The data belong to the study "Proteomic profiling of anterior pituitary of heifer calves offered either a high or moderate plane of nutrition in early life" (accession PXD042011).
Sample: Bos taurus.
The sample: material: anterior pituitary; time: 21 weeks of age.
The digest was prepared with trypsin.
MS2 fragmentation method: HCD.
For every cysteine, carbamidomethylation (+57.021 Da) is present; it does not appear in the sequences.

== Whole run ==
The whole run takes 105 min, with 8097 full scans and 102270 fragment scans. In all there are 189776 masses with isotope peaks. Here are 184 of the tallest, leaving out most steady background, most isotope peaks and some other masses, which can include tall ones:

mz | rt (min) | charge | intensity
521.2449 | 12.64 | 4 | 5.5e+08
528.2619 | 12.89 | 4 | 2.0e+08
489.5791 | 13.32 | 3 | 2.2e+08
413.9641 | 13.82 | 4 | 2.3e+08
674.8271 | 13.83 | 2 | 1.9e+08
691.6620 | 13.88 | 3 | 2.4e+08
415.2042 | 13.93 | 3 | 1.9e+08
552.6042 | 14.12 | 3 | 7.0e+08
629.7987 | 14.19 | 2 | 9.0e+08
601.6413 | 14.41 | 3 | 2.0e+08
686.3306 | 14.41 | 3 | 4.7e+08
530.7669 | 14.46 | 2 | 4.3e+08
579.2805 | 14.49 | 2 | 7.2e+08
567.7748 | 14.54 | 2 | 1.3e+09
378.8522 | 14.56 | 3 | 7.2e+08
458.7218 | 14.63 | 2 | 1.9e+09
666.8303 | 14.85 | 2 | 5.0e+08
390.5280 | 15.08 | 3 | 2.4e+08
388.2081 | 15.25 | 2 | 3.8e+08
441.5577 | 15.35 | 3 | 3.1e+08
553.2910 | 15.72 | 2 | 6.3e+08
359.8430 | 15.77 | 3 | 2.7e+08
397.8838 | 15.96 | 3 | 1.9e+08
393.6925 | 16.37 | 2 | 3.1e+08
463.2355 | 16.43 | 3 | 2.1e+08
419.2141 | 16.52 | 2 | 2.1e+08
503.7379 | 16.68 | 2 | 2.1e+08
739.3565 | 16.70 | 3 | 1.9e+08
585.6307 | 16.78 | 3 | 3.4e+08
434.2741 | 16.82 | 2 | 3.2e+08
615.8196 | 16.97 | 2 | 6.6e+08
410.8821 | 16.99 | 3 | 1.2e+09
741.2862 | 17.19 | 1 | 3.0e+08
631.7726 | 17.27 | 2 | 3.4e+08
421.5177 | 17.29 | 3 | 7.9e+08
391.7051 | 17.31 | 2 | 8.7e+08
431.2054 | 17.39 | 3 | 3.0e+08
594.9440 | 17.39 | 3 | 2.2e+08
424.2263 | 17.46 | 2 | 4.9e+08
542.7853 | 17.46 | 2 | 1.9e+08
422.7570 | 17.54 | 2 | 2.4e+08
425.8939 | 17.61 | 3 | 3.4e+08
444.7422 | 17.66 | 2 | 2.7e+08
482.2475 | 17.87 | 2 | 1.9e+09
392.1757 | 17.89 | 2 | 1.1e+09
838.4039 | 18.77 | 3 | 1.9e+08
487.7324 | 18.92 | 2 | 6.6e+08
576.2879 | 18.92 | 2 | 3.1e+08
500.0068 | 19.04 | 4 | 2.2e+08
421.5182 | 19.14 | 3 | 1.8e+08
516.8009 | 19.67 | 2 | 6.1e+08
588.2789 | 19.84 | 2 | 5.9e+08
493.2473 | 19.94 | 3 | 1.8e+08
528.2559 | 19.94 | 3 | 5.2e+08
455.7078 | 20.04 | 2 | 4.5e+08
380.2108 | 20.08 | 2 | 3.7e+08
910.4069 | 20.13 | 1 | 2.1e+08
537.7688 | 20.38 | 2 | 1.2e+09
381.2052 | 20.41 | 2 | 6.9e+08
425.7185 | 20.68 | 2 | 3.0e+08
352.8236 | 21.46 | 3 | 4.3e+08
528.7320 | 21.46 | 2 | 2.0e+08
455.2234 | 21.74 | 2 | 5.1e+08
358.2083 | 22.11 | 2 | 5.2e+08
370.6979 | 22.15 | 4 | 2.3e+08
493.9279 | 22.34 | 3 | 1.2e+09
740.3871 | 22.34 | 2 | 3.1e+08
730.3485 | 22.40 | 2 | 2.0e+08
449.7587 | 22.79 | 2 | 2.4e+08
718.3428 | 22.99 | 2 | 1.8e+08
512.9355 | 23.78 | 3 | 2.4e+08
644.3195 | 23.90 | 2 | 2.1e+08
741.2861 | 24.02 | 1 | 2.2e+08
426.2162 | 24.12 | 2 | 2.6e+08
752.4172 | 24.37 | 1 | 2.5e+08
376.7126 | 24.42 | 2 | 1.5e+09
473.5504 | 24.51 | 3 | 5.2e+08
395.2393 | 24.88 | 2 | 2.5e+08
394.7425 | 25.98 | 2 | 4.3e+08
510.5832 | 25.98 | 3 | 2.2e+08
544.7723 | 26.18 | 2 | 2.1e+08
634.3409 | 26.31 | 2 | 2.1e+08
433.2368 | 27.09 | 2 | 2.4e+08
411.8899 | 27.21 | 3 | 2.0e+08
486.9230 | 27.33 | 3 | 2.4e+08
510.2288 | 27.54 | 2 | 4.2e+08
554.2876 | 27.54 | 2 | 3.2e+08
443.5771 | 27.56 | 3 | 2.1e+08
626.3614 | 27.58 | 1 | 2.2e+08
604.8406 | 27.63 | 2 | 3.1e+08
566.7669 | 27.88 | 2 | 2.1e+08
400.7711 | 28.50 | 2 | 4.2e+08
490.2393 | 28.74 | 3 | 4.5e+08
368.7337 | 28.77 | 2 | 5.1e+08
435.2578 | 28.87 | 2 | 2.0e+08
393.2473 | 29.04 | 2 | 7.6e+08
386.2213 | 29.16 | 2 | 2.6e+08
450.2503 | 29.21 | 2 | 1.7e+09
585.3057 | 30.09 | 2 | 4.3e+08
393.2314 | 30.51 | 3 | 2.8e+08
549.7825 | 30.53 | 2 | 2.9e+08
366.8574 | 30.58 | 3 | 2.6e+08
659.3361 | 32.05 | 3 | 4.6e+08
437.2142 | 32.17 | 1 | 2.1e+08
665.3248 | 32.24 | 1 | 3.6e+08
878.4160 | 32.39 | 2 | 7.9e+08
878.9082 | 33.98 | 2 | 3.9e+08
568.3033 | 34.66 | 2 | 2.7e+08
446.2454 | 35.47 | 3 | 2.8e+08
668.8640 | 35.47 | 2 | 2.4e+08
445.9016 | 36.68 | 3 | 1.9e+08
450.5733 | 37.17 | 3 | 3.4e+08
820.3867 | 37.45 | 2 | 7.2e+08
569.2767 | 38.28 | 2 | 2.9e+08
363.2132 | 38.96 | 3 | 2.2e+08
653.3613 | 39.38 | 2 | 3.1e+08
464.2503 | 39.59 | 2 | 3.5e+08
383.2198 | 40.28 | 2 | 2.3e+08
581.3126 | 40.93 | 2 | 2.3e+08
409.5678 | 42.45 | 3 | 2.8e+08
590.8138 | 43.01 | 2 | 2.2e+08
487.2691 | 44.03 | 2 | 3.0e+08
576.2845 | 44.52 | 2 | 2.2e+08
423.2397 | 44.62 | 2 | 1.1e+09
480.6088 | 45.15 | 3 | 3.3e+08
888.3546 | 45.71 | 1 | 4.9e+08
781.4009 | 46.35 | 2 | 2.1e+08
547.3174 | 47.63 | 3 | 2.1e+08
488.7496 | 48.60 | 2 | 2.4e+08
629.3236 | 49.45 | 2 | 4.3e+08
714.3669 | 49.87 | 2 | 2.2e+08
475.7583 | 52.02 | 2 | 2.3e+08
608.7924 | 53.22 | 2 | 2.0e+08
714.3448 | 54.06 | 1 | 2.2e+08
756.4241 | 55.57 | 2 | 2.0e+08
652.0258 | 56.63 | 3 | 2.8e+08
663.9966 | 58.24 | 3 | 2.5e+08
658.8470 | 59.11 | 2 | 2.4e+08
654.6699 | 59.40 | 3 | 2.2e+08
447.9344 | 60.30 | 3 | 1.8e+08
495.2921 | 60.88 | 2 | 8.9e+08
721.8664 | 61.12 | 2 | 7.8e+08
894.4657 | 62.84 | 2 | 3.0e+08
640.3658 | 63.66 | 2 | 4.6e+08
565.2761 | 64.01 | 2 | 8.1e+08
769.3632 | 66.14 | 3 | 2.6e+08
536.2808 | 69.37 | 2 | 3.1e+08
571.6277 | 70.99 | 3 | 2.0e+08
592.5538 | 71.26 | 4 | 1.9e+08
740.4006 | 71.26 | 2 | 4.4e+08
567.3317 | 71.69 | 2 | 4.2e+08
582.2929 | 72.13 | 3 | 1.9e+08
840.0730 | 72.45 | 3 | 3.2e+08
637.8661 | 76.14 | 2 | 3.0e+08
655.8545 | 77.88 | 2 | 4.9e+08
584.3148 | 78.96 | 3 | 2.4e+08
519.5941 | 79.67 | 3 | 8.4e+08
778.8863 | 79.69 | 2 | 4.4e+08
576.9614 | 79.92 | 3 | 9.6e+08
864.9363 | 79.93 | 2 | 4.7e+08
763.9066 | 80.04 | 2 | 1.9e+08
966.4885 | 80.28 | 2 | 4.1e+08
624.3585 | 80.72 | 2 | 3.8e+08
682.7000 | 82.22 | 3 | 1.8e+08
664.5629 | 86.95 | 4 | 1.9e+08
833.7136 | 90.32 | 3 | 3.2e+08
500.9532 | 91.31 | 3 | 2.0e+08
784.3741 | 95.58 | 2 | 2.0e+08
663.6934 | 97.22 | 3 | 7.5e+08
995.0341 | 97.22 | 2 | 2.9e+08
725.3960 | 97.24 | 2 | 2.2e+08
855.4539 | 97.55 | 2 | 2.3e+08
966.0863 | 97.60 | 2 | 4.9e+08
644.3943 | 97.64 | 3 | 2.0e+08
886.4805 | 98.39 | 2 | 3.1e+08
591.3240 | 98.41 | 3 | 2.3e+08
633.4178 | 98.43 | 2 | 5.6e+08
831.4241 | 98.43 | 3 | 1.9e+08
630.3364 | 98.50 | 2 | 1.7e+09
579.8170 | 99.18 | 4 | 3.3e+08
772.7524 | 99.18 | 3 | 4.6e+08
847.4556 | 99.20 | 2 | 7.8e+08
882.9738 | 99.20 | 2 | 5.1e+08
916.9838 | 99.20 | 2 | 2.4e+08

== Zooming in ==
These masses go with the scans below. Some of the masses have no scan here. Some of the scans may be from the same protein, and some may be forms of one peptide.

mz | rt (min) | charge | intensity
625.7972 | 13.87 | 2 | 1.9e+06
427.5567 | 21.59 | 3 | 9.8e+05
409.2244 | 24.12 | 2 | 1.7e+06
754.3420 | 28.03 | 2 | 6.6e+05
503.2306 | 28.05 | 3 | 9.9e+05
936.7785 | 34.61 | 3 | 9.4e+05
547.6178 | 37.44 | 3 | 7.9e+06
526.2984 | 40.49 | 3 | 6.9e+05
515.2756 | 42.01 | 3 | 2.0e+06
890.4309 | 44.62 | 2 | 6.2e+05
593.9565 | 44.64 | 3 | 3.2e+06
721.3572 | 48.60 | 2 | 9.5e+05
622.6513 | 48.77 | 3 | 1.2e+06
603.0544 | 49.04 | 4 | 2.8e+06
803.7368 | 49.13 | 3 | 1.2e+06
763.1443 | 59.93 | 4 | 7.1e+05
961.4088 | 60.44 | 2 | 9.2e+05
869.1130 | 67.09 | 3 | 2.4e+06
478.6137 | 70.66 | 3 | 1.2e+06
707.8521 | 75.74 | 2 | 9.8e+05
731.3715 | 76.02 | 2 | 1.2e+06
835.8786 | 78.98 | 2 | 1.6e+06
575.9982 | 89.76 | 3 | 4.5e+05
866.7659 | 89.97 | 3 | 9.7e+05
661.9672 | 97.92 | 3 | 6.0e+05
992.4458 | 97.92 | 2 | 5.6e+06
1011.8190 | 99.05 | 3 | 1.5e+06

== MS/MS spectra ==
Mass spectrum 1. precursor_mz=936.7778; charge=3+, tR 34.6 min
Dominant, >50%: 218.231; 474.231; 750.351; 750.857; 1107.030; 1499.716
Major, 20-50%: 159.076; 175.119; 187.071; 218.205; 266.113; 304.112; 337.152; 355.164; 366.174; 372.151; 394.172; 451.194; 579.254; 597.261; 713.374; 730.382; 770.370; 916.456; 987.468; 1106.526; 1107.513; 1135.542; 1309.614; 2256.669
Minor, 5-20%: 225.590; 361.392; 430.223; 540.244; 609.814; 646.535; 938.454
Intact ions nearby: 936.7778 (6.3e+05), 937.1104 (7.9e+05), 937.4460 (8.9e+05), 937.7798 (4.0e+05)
Peptide matches: not identified

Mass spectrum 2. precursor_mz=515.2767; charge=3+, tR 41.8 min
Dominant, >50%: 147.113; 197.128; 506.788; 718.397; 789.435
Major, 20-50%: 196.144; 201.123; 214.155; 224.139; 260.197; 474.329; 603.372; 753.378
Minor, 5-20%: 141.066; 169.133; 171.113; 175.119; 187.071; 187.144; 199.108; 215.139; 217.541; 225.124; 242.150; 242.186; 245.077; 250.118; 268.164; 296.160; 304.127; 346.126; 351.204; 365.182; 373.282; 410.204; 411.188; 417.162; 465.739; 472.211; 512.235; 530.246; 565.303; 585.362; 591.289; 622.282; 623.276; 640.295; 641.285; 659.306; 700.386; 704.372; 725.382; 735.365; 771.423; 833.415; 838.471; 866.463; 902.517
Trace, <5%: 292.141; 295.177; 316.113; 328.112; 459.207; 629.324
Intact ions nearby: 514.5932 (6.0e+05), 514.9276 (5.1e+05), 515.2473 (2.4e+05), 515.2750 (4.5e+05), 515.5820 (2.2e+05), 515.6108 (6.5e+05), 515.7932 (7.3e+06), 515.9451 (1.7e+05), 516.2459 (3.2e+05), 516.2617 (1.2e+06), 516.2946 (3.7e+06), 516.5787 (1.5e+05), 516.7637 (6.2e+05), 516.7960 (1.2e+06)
Peptide matches: none found
Part of the spectrum fits: QLADETLLK, charge 2, m/z 515.79; its peaks: y1 at 147.11; b2 at 242.15; y2 at 260.20; y3 at 373.28; y4 at 474.33; y5 at 603.37; y6 at 718.40; y7 at 789.44; y8 at 902.52

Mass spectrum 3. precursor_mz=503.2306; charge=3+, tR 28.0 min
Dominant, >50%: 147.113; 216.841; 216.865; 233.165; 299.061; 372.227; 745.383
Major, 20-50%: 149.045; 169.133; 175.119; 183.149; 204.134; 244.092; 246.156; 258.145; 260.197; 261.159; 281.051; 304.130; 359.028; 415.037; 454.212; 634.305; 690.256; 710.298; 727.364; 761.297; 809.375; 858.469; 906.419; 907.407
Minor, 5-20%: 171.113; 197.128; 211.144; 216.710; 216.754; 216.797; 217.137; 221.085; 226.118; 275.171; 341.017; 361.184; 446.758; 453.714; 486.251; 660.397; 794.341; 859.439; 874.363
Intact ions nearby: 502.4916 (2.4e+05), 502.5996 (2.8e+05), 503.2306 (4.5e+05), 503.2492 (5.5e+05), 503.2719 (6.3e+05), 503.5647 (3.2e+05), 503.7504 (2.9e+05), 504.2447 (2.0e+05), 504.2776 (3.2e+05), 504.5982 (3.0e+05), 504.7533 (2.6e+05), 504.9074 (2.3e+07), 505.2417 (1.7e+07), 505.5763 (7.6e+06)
Peptide matches:
  KSDEDDALMMPQK (99%)
Peak annotations: y1 at 147.11; y2 at 275.17; y3 at 372.23; y5 at 634.31; b6 at 690.26; b7 at 761.30; y2-NH3 at 258.15

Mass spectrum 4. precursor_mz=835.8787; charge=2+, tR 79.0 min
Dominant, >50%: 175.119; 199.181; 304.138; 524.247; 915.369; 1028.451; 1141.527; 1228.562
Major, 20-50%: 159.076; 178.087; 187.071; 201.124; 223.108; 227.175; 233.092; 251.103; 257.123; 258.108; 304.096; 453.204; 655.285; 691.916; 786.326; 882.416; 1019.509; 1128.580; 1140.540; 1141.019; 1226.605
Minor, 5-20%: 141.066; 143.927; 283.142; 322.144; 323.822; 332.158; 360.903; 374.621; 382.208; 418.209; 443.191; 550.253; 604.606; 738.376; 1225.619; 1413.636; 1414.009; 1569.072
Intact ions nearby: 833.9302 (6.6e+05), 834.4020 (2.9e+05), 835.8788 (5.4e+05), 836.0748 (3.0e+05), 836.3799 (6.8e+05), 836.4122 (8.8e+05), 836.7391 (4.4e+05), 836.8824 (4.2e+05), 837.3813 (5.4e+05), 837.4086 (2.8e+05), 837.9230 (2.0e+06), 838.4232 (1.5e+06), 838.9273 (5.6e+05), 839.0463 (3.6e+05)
Peptide matches:
  GEAGQSLLEMMAYDR (99%)
Peak annotations: y1 at 175.12; y3 at 453.20; y4 at 524.25; y5 at 655.29; y6 at 786.33; y7 at 915.37; y8 at 1028.45; y9 at 1141.53; y10 at 1228.56; y12 at 1413.64; b2 at 187.07; b3 at 258.11; b5 at 443.19; b8-H2O at 738.38; a2 at 159.08; LL-CO internal at 199.18; SL internal at 201.12; LL internal at 227.18; AGQ internal at 257.12

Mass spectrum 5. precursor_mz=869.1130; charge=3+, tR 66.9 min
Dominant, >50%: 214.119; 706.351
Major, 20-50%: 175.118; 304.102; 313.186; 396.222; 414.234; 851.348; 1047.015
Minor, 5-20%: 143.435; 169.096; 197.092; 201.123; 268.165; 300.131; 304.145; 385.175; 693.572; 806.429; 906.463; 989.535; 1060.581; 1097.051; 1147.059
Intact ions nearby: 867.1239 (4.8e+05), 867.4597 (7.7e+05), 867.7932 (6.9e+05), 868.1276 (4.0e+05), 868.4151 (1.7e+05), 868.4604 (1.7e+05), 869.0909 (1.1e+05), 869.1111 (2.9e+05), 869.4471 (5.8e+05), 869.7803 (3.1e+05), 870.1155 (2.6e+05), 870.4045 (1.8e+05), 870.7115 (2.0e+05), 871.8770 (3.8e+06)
Peptide matches:
  VNVTVDYIRPASPATDTVPAFSER (90%)
Peak annotations: y1 at 175.12; y6 at 706.35; y8 at 906.46; y19++ at 1047.02; y21++ at 1147.06; b2 at 214.12; b3 at 313.19; b4 at 414.23; b9 at 1060.58; b2-NH3 at 197.09; b4-H2O at 396.22; PA internal at 169.10; VT internal at 201.12; VPA internal at 268.17

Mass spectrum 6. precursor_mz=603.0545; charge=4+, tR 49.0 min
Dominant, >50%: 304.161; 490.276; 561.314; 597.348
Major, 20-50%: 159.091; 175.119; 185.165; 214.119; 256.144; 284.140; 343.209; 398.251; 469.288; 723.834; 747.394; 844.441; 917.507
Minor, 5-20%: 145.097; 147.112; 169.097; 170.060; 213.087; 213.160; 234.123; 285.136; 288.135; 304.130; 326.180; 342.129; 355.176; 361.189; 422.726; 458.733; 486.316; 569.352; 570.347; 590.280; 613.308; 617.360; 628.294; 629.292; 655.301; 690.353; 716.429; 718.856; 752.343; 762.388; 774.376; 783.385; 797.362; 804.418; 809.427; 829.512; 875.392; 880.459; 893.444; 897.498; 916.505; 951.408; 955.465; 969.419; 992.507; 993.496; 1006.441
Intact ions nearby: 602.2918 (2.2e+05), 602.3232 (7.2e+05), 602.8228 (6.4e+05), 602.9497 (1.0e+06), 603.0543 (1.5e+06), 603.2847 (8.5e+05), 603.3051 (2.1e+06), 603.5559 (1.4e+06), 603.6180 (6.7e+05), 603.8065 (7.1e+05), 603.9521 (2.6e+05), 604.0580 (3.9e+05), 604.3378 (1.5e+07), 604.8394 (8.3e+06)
Peptide matches:
  RAAVAQPDAKDTPDEPWAFPAR (99%)
Peak annotations: y1 at 175.12; y3 at 343.21; y4 at 490.28; y5 at 561.31; y6 at 747.39; y7 at 844.44; y7++ at 422.73; b4 at 398.25; b5 at 469.29; b6 at 597.35; b8 at 809.43; b9 at 880.46; b14++ at 718.86; b15++ at 783.39; y3-NH3 at 326.18; b15-H2O++ at 774.38; a6 at 569.35; PA internal at 169.10; PD internal at 213.09; PW-CO internal at 256.14; PW internal at 284.14; PDE internal at 342.13; PWA internal at 355.18; PDAKDT internal at 628.29; imm W at 159.09

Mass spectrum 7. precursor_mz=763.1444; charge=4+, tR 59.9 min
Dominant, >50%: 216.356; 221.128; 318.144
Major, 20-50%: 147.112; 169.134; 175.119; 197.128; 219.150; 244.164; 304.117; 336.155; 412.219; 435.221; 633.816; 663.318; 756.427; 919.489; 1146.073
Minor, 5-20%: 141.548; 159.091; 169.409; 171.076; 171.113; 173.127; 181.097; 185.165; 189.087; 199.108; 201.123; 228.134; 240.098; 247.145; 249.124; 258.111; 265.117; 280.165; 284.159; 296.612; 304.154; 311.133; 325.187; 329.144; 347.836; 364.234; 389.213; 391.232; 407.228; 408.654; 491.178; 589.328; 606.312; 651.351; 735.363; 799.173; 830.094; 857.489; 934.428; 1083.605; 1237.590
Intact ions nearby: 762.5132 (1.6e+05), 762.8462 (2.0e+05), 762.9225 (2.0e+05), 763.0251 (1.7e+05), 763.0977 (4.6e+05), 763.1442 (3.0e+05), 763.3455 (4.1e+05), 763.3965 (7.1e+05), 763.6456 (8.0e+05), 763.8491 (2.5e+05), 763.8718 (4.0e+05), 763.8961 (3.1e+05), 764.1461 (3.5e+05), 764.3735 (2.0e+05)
Peptide matches:
  TSFVQPVPGEGMRPSLAAPAHTTQPTPFK (90%)
Peak annotations: y1 at 147.11; y3 at 391.23; y5 at 589.33; y8 at 919.49; y22++ at 1146.07; b2 at 189.09; b3 at 336.16; b4 at 435.22; b2-H2O at 171.08; b3-H2O at 318.14; a4 at 407.23; VQP internal at 325.19

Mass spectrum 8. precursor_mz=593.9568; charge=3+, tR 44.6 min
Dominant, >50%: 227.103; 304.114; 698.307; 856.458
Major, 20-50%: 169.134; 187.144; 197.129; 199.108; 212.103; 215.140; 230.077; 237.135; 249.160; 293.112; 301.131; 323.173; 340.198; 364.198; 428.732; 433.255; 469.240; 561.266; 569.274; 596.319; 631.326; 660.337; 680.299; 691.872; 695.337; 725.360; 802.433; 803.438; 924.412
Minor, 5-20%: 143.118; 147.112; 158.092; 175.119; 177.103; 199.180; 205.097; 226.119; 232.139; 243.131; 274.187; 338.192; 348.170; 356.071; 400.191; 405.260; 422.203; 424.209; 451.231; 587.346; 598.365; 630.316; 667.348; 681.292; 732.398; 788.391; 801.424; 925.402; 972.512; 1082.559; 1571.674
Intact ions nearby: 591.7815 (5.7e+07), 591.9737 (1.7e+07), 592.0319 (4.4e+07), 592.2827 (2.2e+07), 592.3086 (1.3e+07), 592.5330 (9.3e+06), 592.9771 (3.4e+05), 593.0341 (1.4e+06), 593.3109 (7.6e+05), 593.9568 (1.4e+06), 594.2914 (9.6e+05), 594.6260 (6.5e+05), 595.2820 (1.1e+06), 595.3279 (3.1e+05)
Peptide matches:
  GGDPNKEPEPVVHYEI (90%)
Peak annotations: y3 at 424.21; y4 at 561.27; y5 at 660.34; y7 at 856.46; y7++ at 428.73; y9 at 1082.56; b3 at 230.08; b6 at 569.27; b7 at 698.31; b9 at 924.41; y2-H2O at 243.13; b7-H2O at 680.30; b7-NH3 at 681.29; PNK internal at 340.20; PVVH internal at 433.26; PNKE internal at 469.24; PVVHY internal at 596.32; PNKEPE internal at 695.34; PVVHYE internal at 725.36

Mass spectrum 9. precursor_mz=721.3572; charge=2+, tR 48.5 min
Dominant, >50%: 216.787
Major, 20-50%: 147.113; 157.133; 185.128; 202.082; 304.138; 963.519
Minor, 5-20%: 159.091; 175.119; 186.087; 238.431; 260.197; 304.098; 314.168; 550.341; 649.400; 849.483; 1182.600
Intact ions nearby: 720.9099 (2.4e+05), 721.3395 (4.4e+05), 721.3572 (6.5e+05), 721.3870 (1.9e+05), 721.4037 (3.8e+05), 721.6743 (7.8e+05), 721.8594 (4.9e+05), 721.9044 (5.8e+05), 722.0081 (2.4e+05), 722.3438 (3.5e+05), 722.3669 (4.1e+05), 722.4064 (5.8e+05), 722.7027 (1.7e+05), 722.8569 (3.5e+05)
Peptide matches:
  SNNYNEAVYLVR (99%)
Peak annotations: y1 at 175.12; y4 at 550.34; y5 at 649.40; y7 at 849.48; y8 at 963.52; b2 at 202.08

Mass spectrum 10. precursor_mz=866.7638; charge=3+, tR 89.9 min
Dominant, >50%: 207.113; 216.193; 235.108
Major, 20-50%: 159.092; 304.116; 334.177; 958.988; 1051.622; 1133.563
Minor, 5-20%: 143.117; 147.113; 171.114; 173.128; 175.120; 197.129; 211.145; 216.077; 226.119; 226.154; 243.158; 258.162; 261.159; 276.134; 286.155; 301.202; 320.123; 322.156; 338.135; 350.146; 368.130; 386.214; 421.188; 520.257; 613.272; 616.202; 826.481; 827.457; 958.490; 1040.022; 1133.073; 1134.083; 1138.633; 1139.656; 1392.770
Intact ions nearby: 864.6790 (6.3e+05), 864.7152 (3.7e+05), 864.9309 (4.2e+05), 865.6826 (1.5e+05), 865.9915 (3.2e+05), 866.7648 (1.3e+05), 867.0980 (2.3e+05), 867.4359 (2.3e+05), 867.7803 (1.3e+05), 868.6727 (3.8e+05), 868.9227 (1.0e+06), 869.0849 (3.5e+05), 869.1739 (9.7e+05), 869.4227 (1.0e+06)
Peptide matches:
  SFVWYALDYADESPKPEQLAIR (90%)
Peak annotations: y1 at 175.12; y7 at 826.48; y9 at 1051.62; y17++ at 958.49; y18++ at 1040.02; y19++ at 1133.07; b2 at 235.11; b3 at 334.18; b4 at 520.26; a2 at 207.11; PK internal at 226.15; VW-CO internal at 258.16; VW internal at 286.16; WYA internal at 421.19; imm W at 159.09; y17++ M+1 at 958.99

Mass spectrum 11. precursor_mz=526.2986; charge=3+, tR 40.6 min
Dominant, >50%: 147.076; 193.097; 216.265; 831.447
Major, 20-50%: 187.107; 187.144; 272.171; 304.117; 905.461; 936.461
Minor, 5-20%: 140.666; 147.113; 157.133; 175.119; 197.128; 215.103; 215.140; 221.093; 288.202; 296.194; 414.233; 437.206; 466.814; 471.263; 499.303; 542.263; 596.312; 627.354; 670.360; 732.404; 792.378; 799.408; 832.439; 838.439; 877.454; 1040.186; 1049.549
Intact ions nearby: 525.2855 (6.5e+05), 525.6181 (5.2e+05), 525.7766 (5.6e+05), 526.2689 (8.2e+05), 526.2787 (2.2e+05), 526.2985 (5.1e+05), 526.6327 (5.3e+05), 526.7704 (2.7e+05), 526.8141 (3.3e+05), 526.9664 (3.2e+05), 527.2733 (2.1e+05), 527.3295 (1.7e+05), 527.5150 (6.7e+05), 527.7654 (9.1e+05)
Peptide matches:
  ITVTLLHETGSHIR (99%)
Peak annotations: y1 at 175.12; y2 at 288.20; y6 at 670.36; y7 at 799.41; y8 at 936.46; y9 at 1049.55; y13++ at 732.40; b2 at 215.14; b2-H2O at 197.13; b3-H2O at 296.19; a2 at 187.14

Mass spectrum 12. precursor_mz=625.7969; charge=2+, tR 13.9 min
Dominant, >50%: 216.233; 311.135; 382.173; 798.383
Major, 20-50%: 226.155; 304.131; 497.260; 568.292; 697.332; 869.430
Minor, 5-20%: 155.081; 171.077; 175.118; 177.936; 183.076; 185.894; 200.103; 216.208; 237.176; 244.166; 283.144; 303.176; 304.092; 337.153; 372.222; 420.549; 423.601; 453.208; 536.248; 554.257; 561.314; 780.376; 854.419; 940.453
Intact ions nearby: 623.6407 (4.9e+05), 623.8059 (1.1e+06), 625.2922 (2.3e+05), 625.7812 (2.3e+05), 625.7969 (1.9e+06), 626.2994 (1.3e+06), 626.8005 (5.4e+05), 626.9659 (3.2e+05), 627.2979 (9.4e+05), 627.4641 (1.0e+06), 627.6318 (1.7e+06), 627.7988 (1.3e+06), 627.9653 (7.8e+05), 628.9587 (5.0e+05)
Peptide matches:
  (-17.03)-QAQAATEAGHQR (99%)
Peak annotations: y1 at 175.12; y2 at 303.18; y4 at 497.26; y5 at 568.29; y6 at 697.33; y7 at 798.38; y8 at 869.43; y9 at 940.45; b2 at 183.08; b3 at 311.14; b4 at 382.17; b5 at 453.21; b6 at 554.26; y7-H2O at 780.38; b6-H2O at 536.25; a2 at 155.08; a3 at 283.14; AQ internal at 200.10

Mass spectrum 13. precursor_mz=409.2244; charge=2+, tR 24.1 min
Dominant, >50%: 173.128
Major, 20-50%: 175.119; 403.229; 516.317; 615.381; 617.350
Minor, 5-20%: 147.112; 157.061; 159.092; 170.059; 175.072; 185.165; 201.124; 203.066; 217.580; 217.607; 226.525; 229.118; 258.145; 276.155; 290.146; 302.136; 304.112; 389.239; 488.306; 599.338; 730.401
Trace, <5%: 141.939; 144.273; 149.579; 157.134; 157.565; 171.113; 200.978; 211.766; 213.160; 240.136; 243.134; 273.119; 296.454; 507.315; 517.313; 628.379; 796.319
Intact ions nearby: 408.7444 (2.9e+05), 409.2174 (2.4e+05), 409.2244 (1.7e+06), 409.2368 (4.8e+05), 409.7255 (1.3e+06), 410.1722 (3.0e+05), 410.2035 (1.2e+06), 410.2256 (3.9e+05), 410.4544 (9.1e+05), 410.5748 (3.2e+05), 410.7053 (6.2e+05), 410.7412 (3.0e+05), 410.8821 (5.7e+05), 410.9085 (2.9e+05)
Peptide matches:
  SDVILDR (99%)
Peak annotations: y1 at 175.12; y2 at 290.15; y3 at 403.23; y4 at 516.32; y5 at 615.38; b2 at 203.07; b3 at 302.14; y2-NH3 at 273.12; a2 at 175.07

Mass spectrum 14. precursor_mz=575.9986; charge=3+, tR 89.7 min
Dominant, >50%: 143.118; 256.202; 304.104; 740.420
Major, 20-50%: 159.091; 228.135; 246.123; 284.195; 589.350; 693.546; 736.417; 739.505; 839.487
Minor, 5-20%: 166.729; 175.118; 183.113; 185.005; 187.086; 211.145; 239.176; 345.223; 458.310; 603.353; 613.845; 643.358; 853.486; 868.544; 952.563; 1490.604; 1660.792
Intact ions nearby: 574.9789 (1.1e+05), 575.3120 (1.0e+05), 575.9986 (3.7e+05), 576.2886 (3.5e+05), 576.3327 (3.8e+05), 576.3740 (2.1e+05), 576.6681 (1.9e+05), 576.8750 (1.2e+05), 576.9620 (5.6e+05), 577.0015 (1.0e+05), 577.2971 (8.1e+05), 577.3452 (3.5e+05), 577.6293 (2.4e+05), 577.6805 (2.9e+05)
Peptide matches:
  LNFQTGLLVPAHIFR (90%)
Peak annotations: y1 at 175.12; y5 at 643.36; y6 at 740.42; y7 at 839.49; y8 at 952.56; b2 at 228.14; y11-H2O++ at 603.35; GLL internal at 284.20

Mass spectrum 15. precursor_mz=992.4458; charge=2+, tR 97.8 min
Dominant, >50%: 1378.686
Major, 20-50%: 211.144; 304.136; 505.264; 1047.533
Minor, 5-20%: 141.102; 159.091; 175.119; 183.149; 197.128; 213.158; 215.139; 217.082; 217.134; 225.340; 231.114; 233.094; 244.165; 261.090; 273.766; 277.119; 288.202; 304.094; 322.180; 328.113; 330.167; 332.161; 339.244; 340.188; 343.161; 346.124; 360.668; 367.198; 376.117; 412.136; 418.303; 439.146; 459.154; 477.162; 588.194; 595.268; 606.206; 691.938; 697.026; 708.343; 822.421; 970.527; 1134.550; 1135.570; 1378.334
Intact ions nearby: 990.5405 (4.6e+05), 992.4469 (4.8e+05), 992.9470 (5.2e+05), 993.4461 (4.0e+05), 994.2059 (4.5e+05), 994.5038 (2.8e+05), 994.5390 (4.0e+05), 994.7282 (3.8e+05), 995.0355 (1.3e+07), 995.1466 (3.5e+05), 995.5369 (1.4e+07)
Peptide matches:
  MEDTEPFSPELLSAMMR (99%)
Peak annotations: y1 at 175.12; y5 at 595.27; y6 at 708.34; y9 at 1047.53; y10 at 1134.55; y12 at 1378.69; b2 at 261.09; b3 at 376.12; b4 at 477.16; b5 at 606.21; b4-H2O at 459.15; b5-H2O at 588.19; a2 at 233.09; DT internal at 217.08; EDT-H2O internal at 328.11; PFS internal at 332.16; PEL internal at 340.19; EDT internal at 346.12

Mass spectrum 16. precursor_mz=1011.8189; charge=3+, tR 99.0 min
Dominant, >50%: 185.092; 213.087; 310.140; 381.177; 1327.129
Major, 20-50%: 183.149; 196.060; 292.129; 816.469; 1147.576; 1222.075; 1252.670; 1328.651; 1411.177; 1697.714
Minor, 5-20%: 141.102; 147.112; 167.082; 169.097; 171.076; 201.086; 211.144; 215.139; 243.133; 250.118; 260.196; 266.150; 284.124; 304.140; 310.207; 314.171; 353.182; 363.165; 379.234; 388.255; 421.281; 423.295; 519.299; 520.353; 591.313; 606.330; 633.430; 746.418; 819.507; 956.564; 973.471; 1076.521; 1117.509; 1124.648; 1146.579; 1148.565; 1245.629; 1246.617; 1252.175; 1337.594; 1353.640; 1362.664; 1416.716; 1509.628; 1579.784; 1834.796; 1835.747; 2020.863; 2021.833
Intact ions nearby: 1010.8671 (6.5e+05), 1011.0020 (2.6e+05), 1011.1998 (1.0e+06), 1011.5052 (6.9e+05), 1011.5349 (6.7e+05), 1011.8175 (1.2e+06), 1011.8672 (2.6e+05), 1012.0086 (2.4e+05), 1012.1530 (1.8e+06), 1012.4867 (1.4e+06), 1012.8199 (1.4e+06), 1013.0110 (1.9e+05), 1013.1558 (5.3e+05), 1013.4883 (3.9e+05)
Peptide matches: no reliable match

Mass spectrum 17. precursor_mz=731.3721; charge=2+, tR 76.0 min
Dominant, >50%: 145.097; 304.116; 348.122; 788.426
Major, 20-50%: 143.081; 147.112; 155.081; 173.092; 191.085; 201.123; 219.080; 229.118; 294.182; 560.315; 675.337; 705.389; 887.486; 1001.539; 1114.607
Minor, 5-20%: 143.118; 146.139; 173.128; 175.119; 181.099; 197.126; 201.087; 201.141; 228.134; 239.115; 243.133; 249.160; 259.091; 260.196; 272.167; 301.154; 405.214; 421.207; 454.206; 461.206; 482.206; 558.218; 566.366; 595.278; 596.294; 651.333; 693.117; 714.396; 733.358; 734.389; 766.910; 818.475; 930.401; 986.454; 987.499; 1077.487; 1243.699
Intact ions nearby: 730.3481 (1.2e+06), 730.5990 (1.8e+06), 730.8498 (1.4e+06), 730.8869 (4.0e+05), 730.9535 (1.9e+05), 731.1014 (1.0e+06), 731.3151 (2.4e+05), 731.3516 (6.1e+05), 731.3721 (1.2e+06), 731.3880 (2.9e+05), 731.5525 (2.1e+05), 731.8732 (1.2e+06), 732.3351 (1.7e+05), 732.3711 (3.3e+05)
Peptide matches:
  SMELNVLDSLNAR (99%)
Peak annotations: y1 at 175.12; y5 at 560.32; y6 at 675.34; y7 at 788.43; y8 at 887.49; y9 at 1001.54; b2 at 219.08; b3 at 348.12; b4 at 461.21; b5-NH3 at 558.22; a2 at 191.09

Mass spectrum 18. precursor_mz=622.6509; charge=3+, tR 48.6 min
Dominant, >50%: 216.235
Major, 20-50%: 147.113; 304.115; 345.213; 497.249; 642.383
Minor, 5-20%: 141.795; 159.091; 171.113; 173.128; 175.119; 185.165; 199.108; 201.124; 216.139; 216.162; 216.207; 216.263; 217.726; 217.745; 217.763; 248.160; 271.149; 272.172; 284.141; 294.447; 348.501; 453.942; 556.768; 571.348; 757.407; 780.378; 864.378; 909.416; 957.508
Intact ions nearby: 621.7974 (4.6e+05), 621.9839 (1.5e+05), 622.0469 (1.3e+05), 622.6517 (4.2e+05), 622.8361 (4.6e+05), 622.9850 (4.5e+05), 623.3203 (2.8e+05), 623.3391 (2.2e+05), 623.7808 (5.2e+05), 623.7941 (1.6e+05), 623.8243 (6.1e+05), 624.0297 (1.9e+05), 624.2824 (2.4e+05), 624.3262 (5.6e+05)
Peptide matches:
  RNPEPWETVDPTVPTK (99%)
Peak annotations: y1 at 147.11; y2 at 248.16; y3 at 345.21; y6 at 642.38; y7 at 757.41; y9 at 957.51; b2 at 271.15; b4 at 497.25; b6 at 780.38; b7 at 909.42; imm W at 159.09

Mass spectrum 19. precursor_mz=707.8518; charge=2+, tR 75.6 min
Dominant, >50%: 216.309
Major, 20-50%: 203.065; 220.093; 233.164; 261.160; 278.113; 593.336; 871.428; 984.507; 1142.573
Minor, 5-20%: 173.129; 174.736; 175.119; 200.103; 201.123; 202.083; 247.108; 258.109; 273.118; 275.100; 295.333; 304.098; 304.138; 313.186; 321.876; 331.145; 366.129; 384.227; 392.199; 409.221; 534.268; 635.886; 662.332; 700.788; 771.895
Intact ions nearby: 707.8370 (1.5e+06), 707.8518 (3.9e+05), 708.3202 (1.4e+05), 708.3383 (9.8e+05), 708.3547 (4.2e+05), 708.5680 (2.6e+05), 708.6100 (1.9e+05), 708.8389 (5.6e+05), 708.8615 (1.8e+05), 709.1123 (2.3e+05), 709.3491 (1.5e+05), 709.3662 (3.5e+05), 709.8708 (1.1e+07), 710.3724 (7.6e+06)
Peptide matches:
  SGQSALYDALFSR (99%)
Peak annotations: y1 at 175.12; y3 at 409.22; y5 at 593.34; y7 at 871.43; y8 at 984.51; y10 at 1142.57; b3 at 273.12; y3-NH3 at 392.20

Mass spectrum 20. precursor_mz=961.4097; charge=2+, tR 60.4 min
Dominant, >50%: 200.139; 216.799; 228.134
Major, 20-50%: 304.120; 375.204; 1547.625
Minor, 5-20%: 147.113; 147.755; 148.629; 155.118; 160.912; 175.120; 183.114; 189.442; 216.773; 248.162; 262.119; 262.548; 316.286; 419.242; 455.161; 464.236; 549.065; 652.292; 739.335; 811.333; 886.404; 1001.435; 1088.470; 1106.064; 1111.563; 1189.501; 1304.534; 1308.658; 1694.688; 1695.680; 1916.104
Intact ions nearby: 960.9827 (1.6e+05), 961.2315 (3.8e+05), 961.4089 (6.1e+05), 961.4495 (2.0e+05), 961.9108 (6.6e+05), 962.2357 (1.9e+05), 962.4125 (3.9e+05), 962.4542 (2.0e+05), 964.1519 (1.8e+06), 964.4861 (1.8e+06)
Peptide matches:
  NIFNEDTSDFSGMSETK (99%)
Peak annotations: y1 at 147.11; y2 at 248.16; y4 at 464.24; y6 at 652.29; y7 at 739.34; y8 at 886.40; y9 at 1001.44; y10 at 1088.47; y11 at 1189.50; y12 at 1304.53; y14 at 1547.63; y15 at 1694.69; b2 at 228.13; b3 at 375.20; a2 at 200.14; FN internal at 262.12; y15 M+1 at 1695.68

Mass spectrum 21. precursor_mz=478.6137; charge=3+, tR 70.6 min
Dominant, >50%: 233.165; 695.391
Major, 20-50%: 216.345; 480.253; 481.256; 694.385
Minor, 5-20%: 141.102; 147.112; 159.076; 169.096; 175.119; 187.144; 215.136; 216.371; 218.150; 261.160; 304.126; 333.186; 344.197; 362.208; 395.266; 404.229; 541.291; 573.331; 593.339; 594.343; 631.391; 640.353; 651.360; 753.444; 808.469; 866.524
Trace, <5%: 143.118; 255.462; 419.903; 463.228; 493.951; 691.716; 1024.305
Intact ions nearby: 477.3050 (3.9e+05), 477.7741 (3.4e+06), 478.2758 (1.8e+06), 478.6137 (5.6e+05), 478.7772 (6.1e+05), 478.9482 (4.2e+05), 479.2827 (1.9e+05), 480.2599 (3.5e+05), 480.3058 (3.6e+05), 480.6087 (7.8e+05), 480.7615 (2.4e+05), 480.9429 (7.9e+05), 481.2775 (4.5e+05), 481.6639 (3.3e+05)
Peptide matches:
  TGLQPALLVHWAK (99%)
Peak annotations: y1 at 147.11; y2 at 218.15; y3 at 404.23; y4 at 541.29; y5 at 640.35; y6 at 753.44; y7 at 866.52; b2 at 159.08; y10-NH3++ at 573.33; b5-NH3 at 480.25
Probable second peptide in the scan: FITIFGTR, charge 2, m/z 477.77; its peaks: y1 at 175.12; b2 at 261.16; y3 at 333.19; b3 at 362.21; y5 at 593.34; y6 at 694.39

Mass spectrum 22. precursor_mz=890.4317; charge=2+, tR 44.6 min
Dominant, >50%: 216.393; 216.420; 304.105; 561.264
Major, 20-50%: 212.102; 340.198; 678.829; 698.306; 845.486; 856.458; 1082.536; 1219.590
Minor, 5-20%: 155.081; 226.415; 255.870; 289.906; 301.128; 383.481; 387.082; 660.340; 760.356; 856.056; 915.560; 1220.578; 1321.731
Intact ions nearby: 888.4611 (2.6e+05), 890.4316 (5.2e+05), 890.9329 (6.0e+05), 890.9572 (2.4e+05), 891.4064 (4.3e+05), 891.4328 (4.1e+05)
The same neutral mass as scan 8, in a different charge state and at about the same time. The peaks in common include that scan's b7, y4, y5, y7 and y9.
Peptide matches:
  GGDPNKEPEPVVHYEI (90%)
Peak annotations: y4 at 561.26; y5 at 660.34; y7 at 856.46; y9 at 1082.54; b7 at 698.31; b12 at 1219.59; b13++ at 678.83; b14++ at 760.36; PNK internal at 340.20

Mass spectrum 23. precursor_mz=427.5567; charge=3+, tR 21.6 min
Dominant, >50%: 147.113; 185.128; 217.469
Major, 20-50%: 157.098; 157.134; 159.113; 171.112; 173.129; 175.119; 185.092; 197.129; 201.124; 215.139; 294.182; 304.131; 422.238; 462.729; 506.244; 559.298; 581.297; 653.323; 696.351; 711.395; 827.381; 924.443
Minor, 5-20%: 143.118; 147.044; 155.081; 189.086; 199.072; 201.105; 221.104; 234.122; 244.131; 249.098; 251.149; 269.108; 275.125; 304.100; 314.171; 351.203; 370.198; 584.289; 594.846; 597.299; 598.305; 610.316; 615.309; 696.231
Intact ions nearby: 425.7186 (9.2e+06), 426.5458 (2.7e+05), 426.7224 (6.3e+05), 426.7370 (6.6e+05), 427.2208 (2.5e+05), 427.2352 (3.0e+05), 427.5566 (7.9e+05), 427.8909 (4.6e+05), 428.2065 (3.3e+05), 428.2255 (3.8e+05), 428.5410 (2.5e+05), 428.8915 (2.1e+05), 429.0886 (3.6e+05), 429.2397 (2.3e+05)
Peptide matches:
  LGVSPMHHAGFK (99%)
Peak annotations: y1 at 147.11; y2 at 294.18; y3 at 351.20; y4 at 422.24; y5 at 559.30; y6 at 696.35; y8 at 924.44; y8++ at 462.73; y9++ at 506.24; y11++ at 584.29; b2 at 171.11; a2 at 143.12; GVS internal at 244.13

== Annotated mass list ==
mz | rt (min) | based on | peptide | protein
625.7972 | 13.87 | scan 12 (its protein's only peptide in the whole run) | (-17.03)-QAQAATEAGHQR | NRSN1 (rests on one peptide)
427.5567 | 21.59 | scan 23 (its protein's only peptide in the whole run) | LGVSPMHHAGFK | B3GNT4 (rests on one peptide)
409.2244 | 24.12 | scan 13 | SDVILDR | C10H15orf48
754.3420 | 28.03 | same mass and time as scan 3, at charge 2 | KSDEDDALMMPQK | CD82
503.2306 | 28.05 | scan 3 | KSDEDDALMMPQK | CD82
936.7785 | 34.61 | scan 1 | no label | -
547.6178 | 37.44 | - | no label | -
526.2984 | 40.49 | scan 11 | ITVTLLHETGSHIR | KIF1A
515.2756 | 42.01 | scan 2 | no label | -
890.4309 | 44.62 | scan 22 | GGDPNKEPEPVVHYEI | NDUFB8
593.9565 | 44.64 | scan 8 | GGDPNKEPEPVVHYEI | NDUFB8
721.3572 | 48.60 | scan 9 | SNNYNEAVYLVR | NCBP1
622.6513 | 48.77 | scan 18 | RNPEPWETVDPTVPTK | C10H15orf48
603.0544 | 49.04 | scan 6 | RAAVAQPDAKDTPDEPWAFPAR | SND1
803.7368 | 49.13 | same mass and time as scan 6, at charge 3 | RAAVAQPDAKDTPDEPWAFPAR | SND1
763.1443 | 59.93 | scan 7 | TSFVQPVPGEGMRPSLAAPAHTTQPTPFK | RANBP2
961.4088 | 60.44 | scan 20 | NIFNEDTSDFSGMSETK | SERPINB5
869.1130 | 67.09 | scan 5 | VNVTVDYIRPASPATDTVPAFSER | SND1
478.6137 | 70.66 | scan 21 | TGLQPALLVHWAK | RANBP2
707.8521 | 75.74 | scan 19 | SGQSALYDALFSR | RANBP2
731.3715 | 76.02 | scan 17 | SMELNVLDSLNAR | AP3D1
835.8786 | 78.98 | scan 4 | GEAGQSLLEMMAYDR | RANBP2
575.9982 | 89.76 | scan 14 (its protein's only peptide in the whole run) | LNFQTGLLVPAHIFR | FBLN2 (rests on one peptide)
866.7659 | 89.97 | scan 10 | SFVWYALDYADESPKPEQLAIR | RANBP2
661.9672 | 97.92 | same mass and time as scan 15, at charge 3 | MEDTEPFSPELLSAMMR | GNAO1
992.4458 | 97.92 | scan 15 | MEDTEPFSPELLSAMMR | GNAO1
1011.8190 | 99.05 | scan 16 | no label | -

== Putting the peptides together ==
- Scans 4, 7, 10, 19 and 21: 5 peptides of E3 SUMO-protein ligase RanBP2 (RANBP2, A0A3Q1LLS4). These scans cover residues 418-432, 462-474, 650-662, 1085-1113 and 1341-1362 of its 3117 residues.
- Scans 5 and 6: 2 peptides of Staphylococcal nuclease domain-containing protein 1 (SND1, Q863B3). These scans cover residues 62-83 and 415-438 of its 910 residues.
- Scans 13 and 18: 2 peptides of Chromosome 10 C15orf48 homolog (C10H15orf48, A5PK67). These scans cover residues 38-44 and 46-61 of its 83 residues.